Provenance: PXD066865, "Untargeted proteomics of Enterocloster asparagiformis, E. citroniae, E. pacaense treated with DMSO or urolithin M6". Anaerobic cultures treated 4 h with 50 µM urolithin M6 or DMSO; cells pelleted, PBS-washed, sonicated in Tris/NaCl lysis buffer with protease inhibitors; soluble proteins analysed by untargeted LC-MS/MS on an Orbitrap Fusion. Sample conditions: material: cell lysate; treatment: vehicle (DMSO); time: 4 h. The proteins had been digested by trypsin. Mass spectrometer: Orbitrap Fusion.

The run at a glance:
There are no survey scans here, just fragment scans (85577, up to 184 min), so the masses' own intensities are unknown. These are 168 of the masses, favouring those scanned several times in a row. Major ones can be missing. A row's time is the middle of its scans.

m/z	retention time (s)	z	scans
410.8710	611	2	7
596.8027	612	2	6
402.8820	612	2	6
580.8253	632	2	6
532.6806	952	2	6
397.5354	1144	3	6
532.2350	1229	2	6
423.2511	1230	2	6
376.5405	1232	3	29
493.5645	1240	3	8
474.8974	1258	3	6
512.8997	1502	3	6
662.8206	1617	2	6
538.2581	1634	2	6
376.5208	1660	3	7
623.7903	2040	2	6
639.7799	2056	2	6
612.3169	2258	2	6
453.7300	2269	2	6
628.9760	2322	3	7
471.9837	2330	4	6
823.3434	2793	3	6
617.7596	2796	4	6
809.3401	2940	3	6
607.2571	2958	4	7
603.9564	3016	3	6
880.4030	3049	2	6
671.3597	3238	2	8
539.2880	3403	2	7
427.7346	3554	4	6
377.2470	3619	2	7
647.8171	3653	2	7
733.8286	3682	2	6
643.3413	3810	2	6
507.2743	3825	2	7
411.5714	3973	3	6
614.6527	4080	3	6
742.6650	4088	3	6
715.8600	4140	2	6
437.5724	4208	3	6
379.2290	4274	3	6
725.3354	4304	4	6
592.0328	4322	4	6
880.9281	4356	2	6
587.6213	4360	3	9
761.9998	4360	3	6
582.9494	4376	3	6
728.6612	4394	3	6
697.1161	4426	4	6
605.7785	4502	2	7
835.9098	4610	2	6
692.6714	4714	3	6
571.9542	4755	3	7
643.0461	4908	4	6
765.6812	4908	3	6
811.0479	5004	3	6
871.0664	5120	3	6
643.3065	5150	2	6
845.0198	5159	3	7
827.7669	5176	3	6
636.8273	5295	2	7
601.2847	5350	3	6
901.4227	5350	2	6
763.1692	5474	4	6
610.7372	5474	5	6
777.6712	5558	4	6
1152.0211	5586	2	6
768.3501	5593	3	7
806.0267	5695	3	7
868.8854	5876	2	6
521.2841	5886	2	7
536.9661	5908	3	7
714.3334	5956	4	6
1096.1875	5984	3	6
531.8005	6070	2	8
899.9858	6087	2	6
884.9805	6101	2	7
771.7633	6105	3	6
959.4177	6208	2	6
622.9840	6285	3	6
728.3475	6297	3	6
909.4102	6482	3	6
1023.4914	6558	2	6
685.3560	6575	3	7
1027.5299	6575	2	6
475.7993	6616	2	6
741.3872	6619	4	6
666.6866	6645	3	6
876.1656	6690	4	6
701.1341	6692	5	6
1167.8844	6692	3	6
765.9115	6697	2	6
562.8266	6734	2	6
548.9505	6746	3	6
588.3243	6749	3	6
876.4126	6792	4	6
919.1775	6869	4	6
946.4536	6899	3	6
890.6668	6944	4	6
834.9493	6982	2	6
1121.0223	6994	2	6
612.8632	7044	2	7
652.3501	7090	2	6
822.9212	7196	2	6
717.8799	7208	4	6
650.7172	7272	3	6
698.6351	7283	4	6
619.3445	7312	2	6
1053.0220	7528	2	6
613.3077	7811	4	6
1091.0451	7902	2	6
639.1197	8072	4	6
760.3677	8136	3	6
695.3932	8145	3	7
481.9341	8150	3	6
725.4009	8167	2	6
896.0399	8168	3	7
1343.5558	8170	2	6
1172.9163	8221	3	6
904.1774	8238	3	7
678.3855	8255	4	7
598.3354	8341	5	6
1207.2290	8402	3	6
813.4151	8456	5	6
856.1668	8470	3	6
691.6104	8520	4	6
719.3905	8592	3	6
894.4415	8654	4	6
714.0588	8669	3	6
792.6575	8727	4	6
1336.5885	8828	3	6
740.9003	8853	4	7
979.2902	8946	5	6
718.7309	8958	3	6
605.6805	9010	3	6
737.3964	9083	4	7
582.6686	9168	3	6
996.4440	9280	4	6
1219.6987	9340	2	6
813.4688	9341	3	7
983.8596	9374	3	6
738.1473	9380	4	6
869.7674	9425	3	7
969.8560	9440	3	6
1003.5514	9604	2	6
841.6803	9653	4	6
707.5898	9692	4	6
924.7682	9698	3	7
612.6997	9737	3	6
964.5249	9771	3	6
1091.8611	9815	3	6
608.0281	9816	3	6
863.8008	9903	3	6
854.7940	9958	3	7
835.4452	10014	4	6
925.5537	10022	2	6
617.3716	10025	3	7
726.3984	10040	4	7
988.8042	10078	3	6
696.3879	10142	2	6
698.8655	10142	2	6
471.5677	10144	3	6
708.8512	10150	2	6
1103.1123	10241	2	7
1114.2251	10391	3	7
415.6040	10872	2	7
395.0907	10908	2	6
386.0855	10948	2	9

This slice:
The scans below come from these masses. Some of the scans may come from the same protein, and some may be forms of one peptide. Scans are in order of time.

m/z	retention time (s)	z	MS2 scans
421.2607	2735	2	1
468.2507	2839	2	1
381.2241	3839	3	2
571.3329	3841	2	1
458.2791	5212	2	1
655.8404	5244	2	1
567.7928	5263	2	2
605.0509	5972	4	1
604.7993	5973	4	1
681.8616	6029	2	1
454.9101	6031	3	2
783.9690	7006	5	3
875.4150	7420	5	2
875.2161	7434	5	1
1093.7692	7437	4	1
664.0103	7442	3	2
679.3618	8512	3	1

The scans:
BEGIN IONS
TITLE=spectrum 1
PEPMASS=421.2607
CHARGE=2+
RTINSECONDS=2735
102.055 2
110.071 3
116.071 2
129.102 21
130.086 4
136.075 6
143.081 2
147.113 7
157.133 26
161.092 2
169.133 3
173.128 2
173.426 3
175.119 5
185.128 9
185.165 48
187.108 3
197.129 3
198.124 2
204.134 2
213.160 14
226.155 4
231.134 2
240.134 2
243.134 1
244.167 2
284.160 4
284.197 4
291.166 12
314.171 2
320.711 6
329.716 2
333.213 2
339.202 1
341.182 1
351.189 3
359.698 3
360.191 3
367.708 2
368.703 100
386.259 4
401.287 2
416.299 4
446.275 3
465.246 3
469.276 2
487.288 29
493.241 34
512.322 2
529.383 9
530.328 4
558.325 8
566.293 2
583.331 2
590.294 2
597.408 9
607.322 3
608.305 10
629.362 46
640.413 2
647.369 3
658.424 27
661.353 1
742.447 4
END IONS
Peak annotations:
147.113  y1
204.134  y2
291.166  y3
487.288  y5
558.325  y6
629.362  y7
742.447  y8
213.160  b2
284.197  b3
129.102  y1-18
130.086  y1-17
187.108  y2-17
469.276  y5-18
185.165  a2
240.134  internal AAP
284.160  internal PVS
339.202  internal AAPV
341.182  internal PVSG
Leading candidate: VIAAPVSGK
Confidence: 0.99
Protein: PTS glucose transporter subunit IIA (WMQ36_28605, A0ABV1DF00, Enterocloster hominis)

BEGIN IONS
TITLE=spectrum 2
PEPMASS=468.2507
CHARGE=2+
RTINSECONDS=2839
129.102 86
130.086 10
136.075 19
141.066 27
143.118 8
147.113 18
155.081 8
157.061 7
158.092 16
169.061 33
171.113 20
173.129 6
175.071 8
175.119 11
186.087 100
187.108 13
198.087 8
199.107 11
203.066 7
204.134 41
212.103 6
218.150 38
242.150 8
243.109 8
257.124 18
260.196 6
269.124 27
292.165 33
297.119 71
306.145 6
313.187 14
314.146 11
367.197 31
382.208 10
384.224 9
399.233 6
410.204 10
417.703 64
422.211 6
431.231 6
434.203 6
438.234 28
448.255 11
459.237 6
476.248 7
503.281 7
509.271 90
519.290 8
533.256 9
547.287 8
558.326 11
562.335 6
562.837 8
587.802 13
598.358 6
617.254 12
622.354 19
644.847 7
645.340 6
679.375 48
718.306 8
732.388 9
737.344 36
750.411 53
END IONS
Peak annotations:
204.134  y2
367.197  y3
438.234  y4
509.271  y5
622.354  y6
679.375  y7
750.411  y8
186.087  b2
257.124  b3
314.146  b4
187.108  y2-17
169.061  b2-17
297.119  b4-17
410.204  b5-17
158.092  a2
143.118  internal GI-28
171.113  internal GI
242.150  internal AGI
243.109  internal NAG
292.165  internal YK
306.145  internal AAY
313.187  internal AGIA
136.075  Y immonium
Leading candidate: ANAGIAAYKG
Confidence: 0.99
Protein: 2-dehydro-3-deoxyphosphogluconate aldolase/4-hydroxy-2-oxoglutarate aldolase (eda, C0CXB0, [Clostridium] asparagiforme)

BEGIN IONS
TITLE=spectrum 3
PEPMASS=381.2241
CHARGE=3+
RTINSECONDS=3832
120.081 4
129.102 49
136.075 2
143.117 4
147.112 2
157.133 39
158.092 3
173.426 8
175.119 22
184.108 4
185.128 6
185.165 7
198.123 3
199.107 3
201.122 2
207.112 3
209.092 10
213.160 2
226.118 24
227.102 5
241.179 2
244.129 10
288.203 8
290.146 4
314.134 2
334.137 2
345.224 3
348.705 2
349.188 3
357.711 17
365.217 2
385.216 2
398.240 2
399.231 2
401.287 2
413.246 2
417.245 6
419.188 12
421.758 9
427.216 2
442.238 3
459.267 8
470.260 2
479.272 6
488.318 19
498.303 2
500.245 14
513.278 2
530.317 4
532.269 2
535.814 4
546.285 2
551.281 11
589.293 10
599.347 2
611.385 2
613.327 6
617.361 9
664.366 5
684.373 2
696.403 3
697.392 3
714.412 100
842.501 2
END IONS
Peak annotations:
175.119  y1
288.203  y2
401.287  y3
488.318  y4
617.361  y5
714.412  y6
357.711  y6(2+)
842.501  y7
421.758  y7(2+)
479.272  y8(2+)
535.814  y9(2+)
185.128  b2
158.092  y1-17
599.347  y5-18
696.403  y6-18
697.392  y6-17
348.705  y6-18(2+)
413.246  y7-17(2+)
157.133  a2
199.107  internal PE-28
201.122  internal SL
209.092  internal PE-18
227.102  internal PE
244.129  internal DK
314.134  internal PES
427.216  internal PESL
Leading candidate: ALDKPESLIR
Confidence: 0.99
Protein: dTDP-glucose 4,6-dehydratase (rfbB, C0CU74, [Clostridium] asparagiforme)

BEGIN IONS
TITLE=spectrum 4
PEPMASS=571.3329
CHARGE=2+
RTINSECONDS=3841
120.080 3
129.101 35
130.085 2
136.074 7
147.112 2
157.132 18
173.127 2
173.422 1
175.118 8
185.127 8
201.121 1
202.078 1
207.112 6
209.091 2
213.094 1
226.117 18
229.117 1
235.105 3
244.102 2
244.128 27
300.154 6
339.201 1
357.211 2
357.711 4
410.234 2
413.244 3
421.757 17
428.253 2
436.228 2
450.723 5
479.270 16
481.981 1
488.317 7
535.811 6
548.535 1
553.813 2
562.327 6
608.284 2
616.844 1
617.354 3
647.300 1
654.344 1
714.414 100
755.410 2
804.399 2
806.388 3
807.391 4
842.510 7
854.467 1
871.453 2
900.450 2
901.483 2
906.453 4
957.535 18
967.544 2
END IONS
Same neutral mass as scan 3, in a different charge state and at about the same time. Shared peaks include that scan's y4, y5, y6, y6(2+), y7, y7(2+), y8(2+) and y9(2+).
Peak annotations:
175.118  y1
488.317  y4
617.354  y5
714.414  y6
357.711  y6(2+)
842.510  y7
421.757  y7(2+)
957.535  y8
479.270  y8(2+)
535.811  y9(2+)
185.127  b2
300.154  b3
428.253  b4
654.344  b6
854.467  b8
967.544  b9
413.244  y7-17(2+)
410.234  b4-18
157.132  a2
562.327  parent-18(2+)
173.127  internal SL-28
201.121  internal SL
229.117  internal LD
244.128  internal DK
357.211  internal LDK
Leading candidate: ALDKPESLIR
Confidence: 0.99
Protein: dTDP-glucose 4,6-dehydratase (rfbB, C0CU74, [Clostridium] asparagiforme)

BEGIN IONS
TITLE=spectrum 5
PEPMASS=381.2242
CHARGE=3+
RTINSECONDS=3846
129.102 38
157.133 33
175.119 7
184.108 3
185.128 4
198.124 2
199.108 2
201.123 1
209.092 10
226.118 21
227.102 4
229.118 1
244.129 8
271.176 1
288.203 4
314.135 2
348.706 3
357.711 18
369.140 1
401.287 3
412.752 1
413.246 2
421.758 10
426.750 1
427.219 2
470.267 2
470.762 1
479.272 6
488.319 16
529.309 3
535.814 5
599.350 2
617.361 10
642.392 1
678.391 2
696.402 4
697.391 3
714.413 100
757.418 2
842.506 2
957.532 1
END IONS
The same precursor as scan 3 and at about the same time. Recurring here: scan 3's y4, y5, y6, y6(2+), y7, y7(2+), y8(2+) and y9(2+).
Peak annotations:
175.119  y1
288.203  y2
401.287  y3
488.319  y4
617.361  y5
714.413  y6
357.711  y6(2+)
842.506  y7
421.758  y7(2+)
957.532  y8
479.272  y8(2+)
535.814  y9(2+)
185.128  b2
271.176  y2-17
599.350  y5-18
696.402  y6-18
697.391  y6-17
348.706  y6-18(2+)
412.752  y7-18(2+)
413.246  y7-17(2+)
470.267  y8-18(2+)
470.762  y8-17(2+)
157.133  a2
199.108  internal PE-28
201.123  internal SL
209.092  internal PE-18
227.102  internal PE
229.118  internal LD
244.129  internal DK
314.135  internal PES
427.219  internal PESL
Leading candidate: ALDKPESLIR
Confidence: 0.99
Protein: dTDP-glucose 4,6-dehydratase (rfbB, C0CU74, [Clostridium] asparagiforme)

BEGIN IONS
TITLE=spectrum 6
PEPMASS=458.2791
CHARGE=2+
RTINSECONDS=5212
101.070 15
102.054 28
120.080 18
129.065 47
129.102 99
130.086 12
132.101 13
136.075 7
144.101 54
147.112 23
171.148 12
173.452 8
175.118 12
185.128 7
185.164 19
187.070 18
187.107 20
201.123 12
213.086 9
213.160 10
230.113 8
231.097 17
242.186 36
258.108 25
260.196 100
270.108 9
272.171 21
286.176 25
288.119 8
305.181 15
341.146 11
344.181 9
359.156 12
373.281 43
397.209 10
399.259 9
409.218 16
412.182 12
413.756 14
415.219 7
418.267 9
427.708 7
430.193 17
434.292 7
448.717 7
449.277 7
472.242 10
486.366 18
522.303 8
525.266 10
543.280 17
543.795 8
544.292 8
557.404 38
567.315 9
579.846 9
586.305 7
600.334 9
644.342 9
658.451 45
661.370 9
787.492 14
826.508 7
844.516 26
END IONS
Peak annotations:
132.101  y1
260.196  y2
373.281  y3
486.366  y4
557.404  y5
658.451  y6
787.492  y7
844.516  y8
129.065  b2
258.108  b3
359.156  b4
430.193  b5
543.280  b6
242.186  y2-18
826.508  y8-18
413.756  y8-18(2+)
341.146  b4-18
412.182  b5-18
525.266  b6-18
101.070  a2
230.113  a3
449.277  parent-18(2+)
185.128  internal AI
187.070  internal GE
213.086  internal ET-18
231.097  internal ET
270.108  internal GET-18
286.176  internal TAI
288.119  internal GET
399.259  internal TAII
415.219  internal ETAI
102.054  E immonium
Leading candidate: AGETAIIKL
Confidence: 0.99
Protein: PTS glucose transporter subunit IIA (WMQ36_28605, A0ABV1DF00, Enterocloster hominis)

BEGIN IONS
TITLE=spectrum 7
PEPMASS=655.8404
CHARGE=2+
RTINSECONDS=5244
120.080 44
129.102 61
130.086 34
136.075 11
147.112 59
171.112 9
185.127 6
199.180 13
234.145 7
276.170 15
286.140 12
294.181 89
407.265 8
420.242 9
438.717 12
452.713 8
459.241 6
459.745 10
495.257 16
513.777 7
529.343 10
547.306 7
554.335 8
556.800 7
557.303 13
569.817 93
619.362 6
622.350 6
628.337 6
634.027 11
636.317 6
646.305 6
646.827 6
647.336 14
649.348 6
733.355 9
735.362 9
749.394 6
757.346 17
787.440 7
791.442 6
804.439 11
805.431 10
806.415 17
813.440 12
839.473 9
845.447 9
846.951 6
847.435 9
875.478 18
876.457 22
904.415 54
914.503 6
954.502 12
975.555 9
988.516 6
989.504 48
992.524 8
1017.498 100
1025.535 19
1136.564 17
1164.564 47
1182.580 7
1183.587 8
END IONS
Peak annotations:
147.112  y1
294.181  y2
407.265  y3
554.335  y4
839.473  y6
420.242  y6(2+)
954.502  y7
1025.535  y8
569.817  y9(2+)
286.140  b3
757.346  b7
904.415  b8
452.713  b8(2+)
1017.498  b9
1164.564  b10
129.102  y1-18
130.086  y1-17
276.170  y2-18
989.504  a9
185.127  internal IA
120.080  F immonium
Leading candidate: GDIADREFIFK
Confidence: 0.99
Protein: dTDP-glucose 4,6-dehydratase (rfbB, C0CU74, [Clostridium] asparagiforme)
Probably co-isolated: M[Oxidation]NKTELIAAVAEKAELSK (3+, m/z 654.69): y2 234.145, y5 547.306, b6 733.355, y8 875.478, b9 988.516

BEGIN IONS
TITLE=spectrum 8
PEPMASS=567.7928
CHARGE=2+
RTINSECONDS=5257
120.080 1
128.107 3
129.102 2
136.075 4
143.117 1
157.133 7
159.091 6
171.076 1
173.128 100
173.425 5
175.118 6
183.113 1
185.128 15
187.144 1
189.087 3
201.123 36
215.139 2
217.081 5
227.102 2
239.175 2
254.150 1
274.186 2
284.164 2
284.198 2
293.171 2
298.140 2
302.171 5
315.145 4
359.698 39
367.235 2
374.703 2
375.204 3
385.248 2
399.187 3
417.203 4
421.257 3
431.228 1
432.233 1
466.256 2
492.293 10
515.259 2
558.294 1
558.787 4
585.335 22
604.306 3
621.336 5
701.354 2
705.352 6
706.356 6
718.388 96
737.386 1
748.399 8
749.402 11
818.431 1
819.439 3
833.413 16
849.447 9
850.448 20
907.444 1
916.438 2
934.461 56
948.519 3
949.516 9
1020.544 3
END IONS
Peak annotations:
175.118  y1
274.186  y2
421.257  y3
492.293  y4
621.336  y5
718.388  y6
359.698  y6(2+)
833.413  y7
934.461  y8
201.123  b2
302.171  b3
604.306  y5-17
701.354  y6-17
183.113  b2-18
399.187  b4-18
173.128  a2
558.787  parent-18(2+)
187.144  internal IT-28
189.087  internal TD-28
215.139  internal IT
217.081  internal TD
227.102  internal PE
298.140  internal PEA
120.080  F immonium
Leading candidate: SITDPEAFVR
Confidence: 0.99
Protein: dTDP-glucose 4,6-dehydratase (rfbB, C0CU74, [Clostridium] asparagiforme)
Probably co-isolated: LAVTYPEIAR (2+, m/z 566.82): b2 185.128, b3 284.198, b4 385.248, y5 585.335, y6 748.399, y7 849.447, y8 948.519

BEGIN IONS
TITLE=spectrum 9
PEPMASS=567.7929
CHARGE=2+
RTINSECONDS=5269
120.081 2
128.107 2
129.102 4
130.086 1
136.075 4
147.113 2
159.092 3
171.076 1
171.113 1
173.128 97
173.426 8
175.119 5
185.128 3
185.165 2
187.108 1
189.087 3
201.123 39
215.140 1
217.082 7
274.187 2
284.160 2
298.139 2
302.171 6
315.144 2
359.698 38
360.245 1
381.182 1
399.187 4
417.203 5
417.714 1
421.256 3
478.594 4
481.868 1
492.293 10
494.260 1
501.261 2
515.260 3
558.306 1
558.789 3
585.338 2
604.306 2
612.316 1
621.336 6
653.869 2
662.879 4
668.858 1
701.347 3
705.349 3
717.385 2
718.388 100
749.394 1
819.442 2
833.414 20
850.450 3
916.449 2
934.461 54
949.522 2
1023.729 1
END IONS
Same precursor as scan 8 and at about the same time. Recurring here: scan 8's y2, y3, y4, y5, y6, y6(2+), y7 and y8.
Peak annotations:
175.119  y1
274.187  y2
421.256  y3
492.293  y4
621.336  y5
718.388  y6
359.698  y6(2+)
833.414  y7
934.461  y8
201.123  b2
302.171  b3
604.306  y5-17
916.449  y8-18
284.160  b3-18
399.187  b4-18
173.128  a2
558.789  parent-18(2+)
189.087  internal TD-28
215.140  internal IT
217.082  internal TD
298.139  internal PEA
120.081  F immonium
Leading candidate: SITDPEAFVR
Confidence: 0.99
Protein: dTDP-glucose 4,6-dehydratase (rfbB, C0CU74, [Clostridium] asparagiforme)

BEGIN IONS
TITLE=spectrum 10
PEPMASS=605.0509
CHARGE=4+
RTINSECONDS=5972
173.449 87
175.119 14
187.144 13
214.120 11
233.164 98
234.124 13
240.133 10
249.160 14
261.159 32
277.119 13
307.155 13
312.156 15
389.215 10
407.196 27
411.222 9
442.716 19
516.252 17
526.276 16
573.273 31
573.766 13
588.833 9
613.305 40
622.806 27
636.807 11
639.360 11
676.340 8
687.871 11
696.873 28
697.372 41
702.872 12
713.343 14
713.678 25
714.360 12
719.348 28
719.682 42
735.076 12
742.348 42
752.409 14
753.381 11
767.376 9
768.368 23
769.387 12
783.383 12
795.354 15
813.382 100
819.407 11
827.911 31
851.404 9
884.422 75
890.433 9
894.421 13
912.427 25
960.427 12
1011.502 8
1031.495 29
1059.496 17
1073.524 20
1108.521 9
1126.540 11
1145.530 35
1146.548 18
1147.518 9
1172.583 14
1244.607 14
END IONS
Peak annotations:
175.119  y1
389.215  y3
526.276  y4
613.305  y5
307.155  y5(2+)
742.348  y6
813.382  y7
407.196  y7(2+)
884.422  y8
442.716  y8(2+)
1031.495  y9
516.252  y9(2+)
1145.530  y10
573.273  y10(2+)
1244.607  y11
622.806  y11(2+)
827.911  y15(2+)
676.340  y18(3+)
719.348  y19(3+)
768.368  y20(3+)
261.159  b2
1073.524  b9
1172.583  b10
819.407  y15-17(2+)
233.164  a2
214.120  internal VN
277.119  internal FE
312.156  internal PDV
411.222  internal PDVV
719.682  y19(3+) 13C
Leading candidate: LFEDEKPDVVVNFAAESHVDR isolated at M+1
Confidence: 0.99
Protein: dTDP-glucose 4,6-dehydratase (rfbB, C0CU74, [Clostridium] asparagiforme)

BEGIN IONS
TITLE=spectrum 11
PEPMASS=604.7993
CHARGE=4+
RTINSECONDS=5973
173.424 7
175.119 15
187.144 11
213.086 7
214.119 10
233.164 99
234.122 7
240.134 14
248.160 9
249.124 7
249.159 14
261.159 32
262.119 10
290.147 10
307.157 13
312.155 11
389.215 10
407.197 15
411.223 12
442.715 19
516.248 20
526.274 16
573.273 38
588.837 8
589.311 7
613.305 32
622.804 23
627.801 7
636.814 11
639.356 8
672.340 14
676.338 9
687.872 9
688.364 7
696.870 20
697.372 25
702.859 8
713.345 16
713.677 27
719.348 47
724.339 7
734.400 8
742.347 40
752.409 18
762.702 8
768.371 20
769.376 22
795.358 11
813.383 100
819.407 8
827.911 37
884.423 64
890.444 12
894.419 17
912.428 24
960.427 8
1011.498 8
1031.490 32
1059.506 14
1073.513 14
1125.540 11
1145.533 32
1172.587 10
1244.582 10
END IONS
Peak annotations:
175.119  y1
290.147  y2
389.215  y3
526.274  y4
613.305  y5
307.157  y5(2+)
742.347  y6
813.383  y7
407.197  y7(2+)
884.423  y8
442.715  y8(2+)
1031.490  y9
516.248  y9(2+)
1145.533  y10
573.273  y10(2+)
622.804  y11(2+)
672.340  y12(2+)
827.911  y15(2+)
676.338  y18(3+)
719.348  y19(3+)
768.371  y20(3+)
261.159  b2
1073.513  b9
1172.587  b10
724.339  y6-18
819.407  y15-17(2+)
233.164  a2
213.086  internal PD
214.119  internal VN
234.122  internal NF-28
262.119  internal NF
312.155  internal PDV
411.223  internal PDVV
Leading candidate: LFEDEKPDVVVNFAAESHVDR
Confidence: 0.99
Protein: dTDP-glucose 4,6-dehydratase (rfbB, C0CU74, [Clostridium] asparagiforme)

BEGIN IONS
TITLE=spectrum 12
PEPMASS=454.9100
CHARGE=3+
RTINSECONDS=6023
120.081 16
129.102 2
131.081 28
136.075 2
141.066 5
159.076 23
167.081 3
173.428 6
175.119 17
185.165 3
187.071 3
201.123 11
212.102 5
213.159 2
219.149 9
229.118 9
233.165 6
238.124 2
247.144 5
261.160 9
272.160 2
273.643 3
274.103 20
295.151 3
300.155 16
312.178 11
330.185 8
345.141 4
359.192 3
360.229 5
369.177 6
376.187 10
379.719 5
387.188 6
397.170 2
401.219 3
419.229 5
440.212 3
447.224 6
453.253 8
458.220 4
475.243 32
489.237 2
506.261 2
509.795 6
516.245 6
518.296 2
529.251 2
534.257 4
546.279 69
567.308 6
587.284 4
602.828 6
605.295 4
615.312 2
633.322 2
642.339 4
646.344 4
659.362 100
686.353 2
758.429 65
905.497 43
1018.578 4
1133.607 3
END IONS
Peak annotations:
175.119  y1
312.178  y2
475.243  y3
238.124  y3(2+)
546.279  y4
273.643  y4(2+)
659.362  y5
330.185  y5(2+)
758.429  y6
379.719  y6(2+)
905.497  y7
453.253  y7(2+)
1018.578  y8
509.795  y8(2+)
1133.607  y9
567.308  y9(2+)
602.828  y10(2+)
646.344  y11(2+)
159.076  b2
345.141  b4
458.220  b5
605.295  b6
295.151  y2-17
529.251  y4-17
642.339  y5-17
141.066  b2-18
212.102  b3-18
440.212  b5-18
587.284  b6-18
686.353  b7-18
131.081  a2
185.165  internal VL-28
187.071  internal AD
201.123  internal DL-28
213.159  internal VL
219.149  internal FV-28
229.118  internal DL
233.165  internal LF-28
247.144  internal FV
261.160  internal LF
274.103  internal SAD
300.155  internal ADL
360.229  internal LFV
376.187  internal DLF
387.188  internal SADL
447.224  internal ADLF
120.081  F immonium
136.075  Y immonium
Leading candidate: ASADLFVLAYHR
Confidence: 0.99
Protein: dTDP-glucose 4,6-dehydratase (rfbB, C0CU74, [Clostridium] asparagiforme)

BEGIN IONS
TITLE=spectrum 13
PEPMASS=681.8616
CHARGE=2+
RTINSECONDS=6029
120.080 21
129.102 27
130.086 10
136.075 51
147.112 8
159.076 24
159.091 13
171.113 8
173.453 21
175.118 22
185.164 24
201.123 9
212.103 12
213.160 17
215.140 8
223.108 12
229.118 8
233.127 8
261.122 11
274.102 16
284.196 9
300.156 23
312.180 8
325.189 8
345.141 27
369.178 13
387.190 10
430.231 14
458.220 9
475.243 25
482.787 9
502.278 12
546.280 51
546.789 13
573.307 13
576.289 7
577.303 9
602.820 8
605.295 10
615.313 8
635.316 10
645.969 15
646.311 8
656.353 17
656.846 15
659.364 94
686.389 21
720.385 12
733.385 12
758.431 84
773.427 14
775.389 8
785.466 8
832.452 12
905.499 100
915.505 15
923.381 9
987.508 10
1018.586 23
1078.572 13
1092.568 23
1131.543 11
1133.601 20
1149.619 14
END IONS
The same neutral mass as scan 12, at another charge and at about the same time. Recurring here: scan 12's y3, y4, y5, y6, y7, y8, y9 and y10(2+).
Peak annotations:
175.118  y1
312.180  y2
475.243  y3
546.280  y4
659.364  y5
758.431  y6
905.499  y7
1018.586  y8
1133.601  y9
602.820  y10(2+)
159.076  b2
345.141  b4
458.220  b5
605.295  b6
212.103  b3-18
430.231  a5
577.303  a6
185.164  internal VL-28
201.123  internal DL-28
213.160  internal VL
229.118  internal DL
274.102  internal SAD
284.196  internal VLA
300.156  internal ADL
387.190  internal SADL
120.080  F immonium
136.075  Y immonium
Leading candidate: ASADLFVLAYHR
Confidence: 0.99
Protein: dTDP-glucose 4,6-dehydratase (rfbB, C0CU74, [Clostridium] asparagiforme)

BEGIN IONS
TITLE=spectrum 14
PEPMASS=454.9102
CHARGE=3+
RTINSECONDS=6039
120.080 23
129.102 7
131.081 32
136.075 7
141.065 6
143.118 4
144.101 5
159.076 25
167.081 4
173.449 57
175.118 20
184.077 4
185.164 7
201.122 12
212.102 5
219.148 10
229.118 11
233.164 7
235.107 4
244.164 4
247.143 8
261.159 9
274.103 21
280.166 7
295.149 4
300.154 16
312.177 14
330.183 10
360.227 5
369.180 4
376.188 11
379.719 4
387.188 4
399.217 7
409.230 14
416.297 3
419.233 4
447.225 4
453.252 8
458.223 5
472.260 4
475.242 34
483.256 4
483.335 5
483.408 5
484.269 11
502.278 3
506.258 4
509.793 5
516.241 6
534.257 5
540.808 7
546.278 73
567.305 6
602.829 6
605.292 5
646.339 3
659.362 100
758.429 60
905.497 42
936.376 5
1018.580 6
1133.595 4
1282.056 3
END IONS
The same neutral mass as scan 13, in a different charge state and at about the same time. The peaks in common include scan 13's y2, y3, y4, y5, y6, y7, y8 and y10(2+).
Peak annotations:
175.118  y1
312.177  y2
475.242  y3
546.278  y4
659.362  y5
330.183  y5(2+)
758.429  y6
379.719  y6(2+)
905.497  y7
453.252  y7(2+)
1018.580  y8
509.793  y8(2+)
567.305  y9(2+)
602.829  y10(2+)
646.339  y11(2+)
159.076  b2
458.223  b5
605.292  b6
295.149  y2-17
141.065  b2-18
212.102  b3-18
131.081  a2
201.122  internal DL-28
219.148  internal FV-28
229.118  internal DL
233.164  internal LF-28
235.107  internal AY
247.143  internal FV
261.159  internal LF
274.103  internal SAD
300.154  internal ADL
360.227  internal LFV
376.188  internal DLF
387.188  internal SADL
447.225  internal ADLF
120.080  F immonium
136.075  Y immonium
Leading candidate: ASADLFVLAYHR
Confidence: 0.99
Protein: dTDP-glucose 4,6-dehydratase (rfbB, C0CU74, [Clostridium] asparagiforme)

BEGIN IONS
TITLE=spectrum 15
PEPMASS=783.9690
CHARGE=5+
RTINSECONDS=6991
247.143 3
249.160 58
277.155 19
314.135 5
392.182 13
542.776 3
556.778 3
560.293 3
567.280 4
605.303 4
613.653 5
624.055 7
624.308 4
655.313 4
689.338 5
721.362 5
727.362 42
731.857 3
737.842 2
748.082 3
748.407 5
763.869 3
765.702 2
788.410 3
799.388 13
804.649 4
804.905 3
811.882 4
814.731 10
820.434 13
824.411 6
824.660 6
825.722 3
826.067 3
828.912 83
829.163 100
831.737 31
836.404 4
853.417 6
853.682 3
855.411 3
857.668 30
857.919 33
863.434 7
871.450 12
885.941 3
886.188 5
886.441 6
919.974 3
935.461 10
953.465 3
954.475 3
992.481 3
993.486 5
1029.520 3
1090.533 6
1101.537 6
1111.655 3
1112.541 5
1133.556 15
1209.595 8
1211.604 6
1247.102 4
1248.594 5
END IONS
Peak annotations: no ion series assigned
Leading candidate: no confident match

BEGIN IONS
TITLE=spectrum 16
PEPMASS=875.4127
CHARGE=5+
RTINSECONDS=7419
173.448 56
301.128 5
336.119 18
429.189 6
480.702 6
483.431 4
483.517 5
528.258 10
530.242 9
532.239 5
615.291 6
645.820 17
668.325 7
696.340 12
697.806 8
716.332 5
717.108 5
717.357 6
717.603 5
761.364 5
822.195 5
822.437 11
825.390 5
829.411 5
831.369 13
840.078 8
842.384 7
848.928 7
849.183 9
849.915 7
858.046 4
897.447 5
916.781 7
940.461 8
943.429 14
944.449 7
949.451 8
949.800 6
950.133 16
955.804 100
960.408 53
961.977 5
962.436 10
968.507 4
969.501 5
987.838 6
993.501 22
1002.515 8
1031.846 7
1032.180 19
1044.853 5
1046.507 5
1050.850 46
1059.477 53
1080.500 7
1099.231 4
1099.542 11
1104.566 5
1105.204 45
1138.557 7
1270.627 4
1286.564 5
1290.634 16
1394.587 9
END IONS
Peak annotations:
668.325  y6
842.384  y8
943.429  y9
1080.500  y10
1290.634  y12
645.820  y12(2+)
696.340  y13(2+)
825.390  y15(2+)
949.451  y17(2+)
1270.627  y22(2+)
955.804  y25(3+)
993.501  y26(3+)
1031.846  y27(3+)
1050.850  y28(3+)
1105.204  y29(3+)
301.128  b2
429.189  b3
528.258  b4
615.291  b5
716.332  b6
831.369  b7
960.408  b8
480.702  b8(2+)
1059.477  b9
530.242  b9(2+)
1394.587  b12
697.806  b12(2+)
532.239  y10-17(2+)
336.119  internal YGD
1032.180  y27(3+) 13C
Leading candidate: YHQVSTDEVYGDLPLDRPELFFTEETPLHTSSPYSSSK isolated at M+1
Confidence: 0.90
Protein: dTDP-glucose 4,6-dehydratase (rfbB, C0CU74, [Clostridium] asparagiforme)

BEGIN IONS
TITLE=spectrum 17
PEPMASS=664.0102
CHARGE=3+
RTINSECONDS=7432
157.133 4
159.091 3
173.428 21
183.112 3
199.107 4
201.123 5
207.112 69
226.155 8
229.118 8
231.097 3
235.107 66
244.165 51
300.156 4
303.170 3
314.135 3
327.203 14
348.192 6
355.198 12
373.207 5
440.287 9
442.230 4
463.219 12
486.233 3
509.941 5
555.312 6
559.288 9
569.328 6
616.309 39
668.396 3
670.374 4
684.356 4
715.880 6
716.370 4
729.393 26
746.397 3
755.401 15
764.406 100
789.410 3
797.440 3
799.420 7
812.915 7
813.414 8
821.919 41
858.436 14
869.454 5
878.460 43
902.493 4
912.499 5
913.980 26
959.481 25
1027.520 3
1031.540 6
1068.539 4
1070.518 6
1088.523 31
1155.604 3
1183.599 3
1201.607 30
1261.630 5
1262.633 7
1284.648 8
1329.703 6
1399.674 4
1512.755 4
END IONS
Peak annotations:
244.165  y2
373.207  y3
559.288  y4
616.309  y5
729.393  y6
858.436  y7
959.481  y8
1088.523  y9
1201.607  y10
1329.703  y11
715.880  y12(2+)
764.406  y13(2+)
821.919  y14(2+)
878.460  y15(2+)
913.980  y16(2+)
235.107  b2
348.192  b3
463.219  b4
789.410  b7
902.493  b8
1031.540  b9
1261.630  b11
716.370  b13(2+)
226.155  y2-18
355.198  y3-18
1070.518  y9-18
1183.599  y10-18
755.401  y13-18(2+)
812.915  y14-18(2+)
869.454  y15-18(2+)
207.112  a2
199.107  internal PT
201.123  internal ID-28
229.118  internal ID
231.097  internal ET
300.156  internal AID
314.135  internal DPT
327.203  internal PTK
440.287  internal PTKI
442.230  internal DPTK
486.233  internal ELGW
569.328  internal PTKIE
670.374  internal PTKIET
159.091  W immonium
813.414  y14-18(2+) 13C
1262.633  b11 13C
Leading candidate: YAIDPTKIETELGWEPK
Confidence: 0.99
Protein: dTDP-glucose 4,6-dehydratase (rfbB, C0CU74, [Clostridium] asparagiforme)

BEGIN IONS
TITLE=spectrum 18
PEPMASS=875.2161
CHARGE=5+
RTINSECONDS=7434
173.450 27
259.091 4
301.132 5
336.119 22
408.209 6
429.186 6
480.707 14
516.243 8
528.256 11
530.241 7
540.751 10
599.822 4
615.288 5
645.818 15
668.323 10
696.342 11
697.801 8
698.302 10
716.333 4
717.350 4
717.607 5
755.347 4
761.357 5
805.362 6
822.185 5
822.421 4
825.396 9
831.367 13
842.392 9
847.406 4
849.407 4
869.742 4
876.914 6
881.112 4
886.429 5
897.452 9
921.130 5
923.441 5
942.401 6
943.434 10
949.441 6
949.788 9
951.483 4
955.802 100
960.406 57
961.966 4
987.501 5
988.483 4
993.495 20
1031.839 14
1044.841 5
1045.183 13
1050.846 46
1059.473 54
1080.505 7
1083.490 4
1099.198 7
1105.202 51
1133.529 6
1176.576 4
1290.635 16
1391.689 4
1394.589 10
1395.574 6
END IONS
Peak annotations:
408.209  y4
668.323  y6
755.347  y7
842.392  y8
943.434  y9
1080.505  y10
540.751  y10(2+)
1290.635  y12
645.818  y12(2+)
1391.689  y13
696.342  y13(2+)
825.396  y15(2+)
949.441  y17(2+)
847.406  y22(3+)
923.441  y24(3+)
955.802  y25(3+)
993.495  y26(3+)
1031.839  y27(3+)
1050.846  y28(3+)
1105.202  y29(3+)
301.132  b2
429.186  b3
528.256  b4
615.288  b5
716.333  b6
831.367  b7
960.406  b8
480.707  b8(2+)
1059.473  b9
530.241  b9(2+)
1394.589  b12
697.801  b12(2+)
942.401  b8-18
259.091  internal EE
336.119  internal YGD
698.302  b12(2+) 13C
Leading candidate: YHQVSTDEVYGDLPLDRPELFFTEETPLHTSSPYSSSK
Confidence: 0.99
Protein: dTDP-glucose 4,6-dehydratase (rfbB, C0CU74, [Clostridium] asparagiforme)

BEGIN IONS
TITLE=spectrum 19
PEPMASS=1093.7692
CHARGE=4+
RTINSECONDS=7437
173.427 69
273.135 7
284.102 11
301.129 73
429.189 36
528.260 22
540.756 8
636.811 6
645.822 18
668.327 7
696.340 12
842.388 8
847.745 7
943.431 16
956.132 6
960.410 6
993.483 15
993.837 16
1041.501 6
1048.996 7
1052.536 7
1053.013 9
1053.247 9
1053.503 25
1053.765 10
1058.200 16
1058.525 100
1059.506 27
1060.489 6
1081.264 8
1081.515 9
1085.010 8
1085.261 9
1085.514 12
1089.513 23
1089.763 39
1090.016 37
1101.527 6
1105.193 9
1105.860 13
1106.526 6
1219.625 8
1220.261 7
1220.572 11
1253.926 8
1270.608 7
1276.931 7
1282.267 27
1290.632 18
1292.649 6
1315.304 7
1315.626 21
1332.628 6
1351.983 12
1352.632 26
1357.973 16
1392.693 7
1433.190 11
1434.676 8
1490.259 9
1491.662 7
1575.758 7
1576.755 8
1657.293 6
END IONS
Same neutral mass as scan 18, in a different charge state and at about the same time. The peaks in common include that scan's y8, y9, y10(2+), y12, y12(2+), y13(2+), y26(3+) and y29(3+).
Peak annotations:
668.327  y6
842.388  y8
943.431  y9
540.756  y10(2+)
1290.632  y12
645.822  y12(2+)
696.340  y13(2+)
1270.608  y22(2+)
1433.190  y25(2+)
993.483  y26(3+)
1575.758  y28(2+)
1657.293  y29(2+)
1105.193  y29(3+)
1282.267  y34(3+)
1315.304  y35(3+)
1357.973  y36(3+)
301.129  b2
429.189  b3
528.260  b4
960.410  b8
1060.489  b27(3+)
636.811  y12-18(2+)
273.135  a2
1089.513  parent-17(4+)
1089.763  parent-17(4+) 13C
1090.016  parent-17(4+) 13C2
Leading candidate: YHQVSTDEVYGDLPLDRPELFFTEETPLHTSSPYSSSK
Confidence: 0.90
Protein: dTDP-glucose 4,6-dehydratase (rfbB, C0CU74, [Clostridium] asparagiforme)

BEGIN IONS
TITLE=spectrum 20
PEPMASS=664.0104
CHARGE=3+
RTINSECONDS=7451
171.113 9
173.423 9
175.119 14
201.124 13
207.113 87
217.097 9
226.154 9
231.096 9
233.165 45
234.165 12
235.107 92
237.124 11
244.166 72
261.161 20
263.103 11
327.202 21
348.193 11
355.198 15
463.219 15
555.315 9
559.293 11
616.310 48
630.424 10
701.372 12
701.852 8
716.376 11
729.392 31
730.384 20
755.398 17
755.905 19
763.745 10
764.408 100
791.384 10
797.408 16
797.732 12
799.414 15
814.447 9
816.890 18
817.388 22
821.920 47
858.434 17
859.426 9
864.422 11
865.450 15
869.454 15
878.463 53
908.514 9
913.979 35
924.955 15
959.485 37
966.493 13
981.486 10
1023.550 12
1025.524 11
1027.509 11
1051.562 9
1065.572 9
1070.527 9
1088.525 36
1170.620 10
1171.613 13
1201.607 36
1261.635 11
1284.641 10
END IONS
Same precursor as scan 17 and at about the same time. The peaks in common include that scan's y7, y8, y9, y10, y13(2+), y14(2+), y15(2+) and y16(2+).
Peak annotations:
244.166  y2
559.293  y4
616.310  y5
729.392  y6
858.434  y7
959.485  y8
1088.525  y9
1201.607  y10
764.408  y13(2+)
821.920  y14(2+)
878.463  y15(2+)
913.979  y16(2+)
235.107  b2
348.193  b3
463.219  b4
1261.635  b11
716.376  b13(2+)
226.154  y2-18
355.198  y3-18
1070.527  y9-18
755.398  y13-18(2+)
869.454  y15-18(2+)
217.097  b2-18
207.113  a2
171.113  internal LG
231.096  internal ET
327.202  internal PTK
755.905  y13-18(2+) 13C
Leading candidate: YAIDPTKIETELGWEPK
Confidence: 0.99
Protein: dTDP-glucose 4,6-dehydratase (rfbB, C0CU74, [Clostridium] asparagiforme)

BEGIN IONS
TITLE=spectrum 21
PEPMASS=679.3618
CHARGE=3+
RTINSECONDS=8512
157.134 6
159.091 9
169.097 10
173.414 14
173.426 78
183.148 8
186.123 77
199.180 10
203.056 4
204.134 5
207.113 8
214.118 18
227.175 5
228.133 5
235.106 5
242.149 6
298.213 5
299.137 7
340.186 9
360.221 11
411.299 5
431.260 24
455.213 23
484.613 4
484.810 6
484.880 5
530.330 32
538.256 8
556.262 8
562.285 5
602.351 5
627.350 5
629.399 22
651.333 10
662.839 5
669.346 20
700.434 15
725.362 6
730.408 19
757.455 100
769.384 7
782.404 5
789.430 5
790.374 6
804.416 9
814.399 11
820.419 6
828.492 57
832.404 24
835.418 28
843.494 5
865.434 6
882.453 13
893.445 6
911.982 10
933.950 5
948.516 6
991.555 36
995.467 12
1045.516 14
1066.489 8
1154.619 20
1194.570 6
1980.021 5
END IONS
Peak annotations:
360.221  y4
431.260  y5
530.330  y6
629.399  y7
700.434  y8
757.455  y9
828.492  y10
991.555  y11
1154.619  y12
911.982  y18(2+)
214.118  b2
882.453  b8
1045.516  b9
865.434  b8-17
186.123  a2
207.113  internal YA-28
228.133  internal GAV
235.106  internal YA
340.186  internal PLE
455.213  internal PLED
556.262  internal PLEDT
669.346  internal PLEDTL
Leading candidate: NVPLEDTLYYAGAVVAGGVK
Confidence: 0.98
Protein: 2-dehydro-3-deoxyphosphogluconate aldolase/4-hydroxy-2-oxoglutarate aldolase (eda, C0CXB0, [Clostridium] asparagiforme)

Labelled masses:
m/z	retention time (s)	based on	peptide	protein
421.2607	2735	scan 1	VIAAPVSGK	PTS glucose transporter subunit IIA (A0ABV1DF00)
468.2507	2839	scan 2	ANAGIAAYKG	eda
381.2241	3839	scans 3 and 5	ALDKPESLIR	rfbB
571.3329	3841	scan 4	ALDKPESLIR	rfbB
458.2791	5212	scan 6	AGETAIIKL	PTS glucose transporter subunit IIA (A0ABV1DF00)
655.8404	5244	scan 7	GDIADREFIFK	rfbB
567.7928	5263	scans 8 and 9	SITDPEAFVR	rfbB
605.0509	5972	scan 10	LFEDEKPDVVVNFAAESHVDR isolated at M+1	rfbB
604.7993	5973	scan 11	LFEDEKPDVVVNFAAESHVDR	rfbB
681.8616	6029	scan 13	ASADLFVLAYHR	rfbB
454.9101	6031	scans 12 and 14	ASADLFVLAYHR	rfbB
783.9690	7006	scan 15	no label	-
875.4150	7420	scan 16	YHQVSTDEVYGDLPLDRPELFFTEETPLHTSSPYSSSK isolated at M+1	rfbB
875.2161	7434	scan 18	YHQVSTDEVYGDLPLDRPELFFTEETPLHTSSPYSSSK	rfbB
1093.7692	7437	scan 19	YHQVSTDEVYGDLPLDRPELFFTEETPLHTSSPYSSSK	rfbB
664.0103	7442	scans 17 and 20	YAIDPTKIETELGWEPK	rfbB
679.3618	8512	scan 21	NVPLEDTLYYAGAVVAGGVK	eda

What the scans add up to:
- Scans 1 and 6: 2 peptides of PTS glucose transporter subunit IIA (WMQ36_28605, A0ABV1DF00, Enterocloster hominis). These scans cover residues 18-26 and 156-164 of its 164 residues.
- Scans 2 and 21: 2 peptides of 2-dehydro-3-deoxyphosphogluconate aldolase/4-hydroxy-2-oxoglutarate aldolase (eda, C0CXB0, [Clostridium] asparagiforme). These scans cover residues 28-47 and 216-225 of its 225 residues.
- Scans 3, 4, 5, 7, 8, 9, 10, 11, 12, 13, 14, 16, 17, 18, 19 and 20: 7 peptides of dTDP-glucose 4,6-dehydratase (rfbB, C0CU74, [Clostridium] asparagiforme). These scans cover residues 58-99, 120-169, 262-271 and 283-299 of its 340 residues.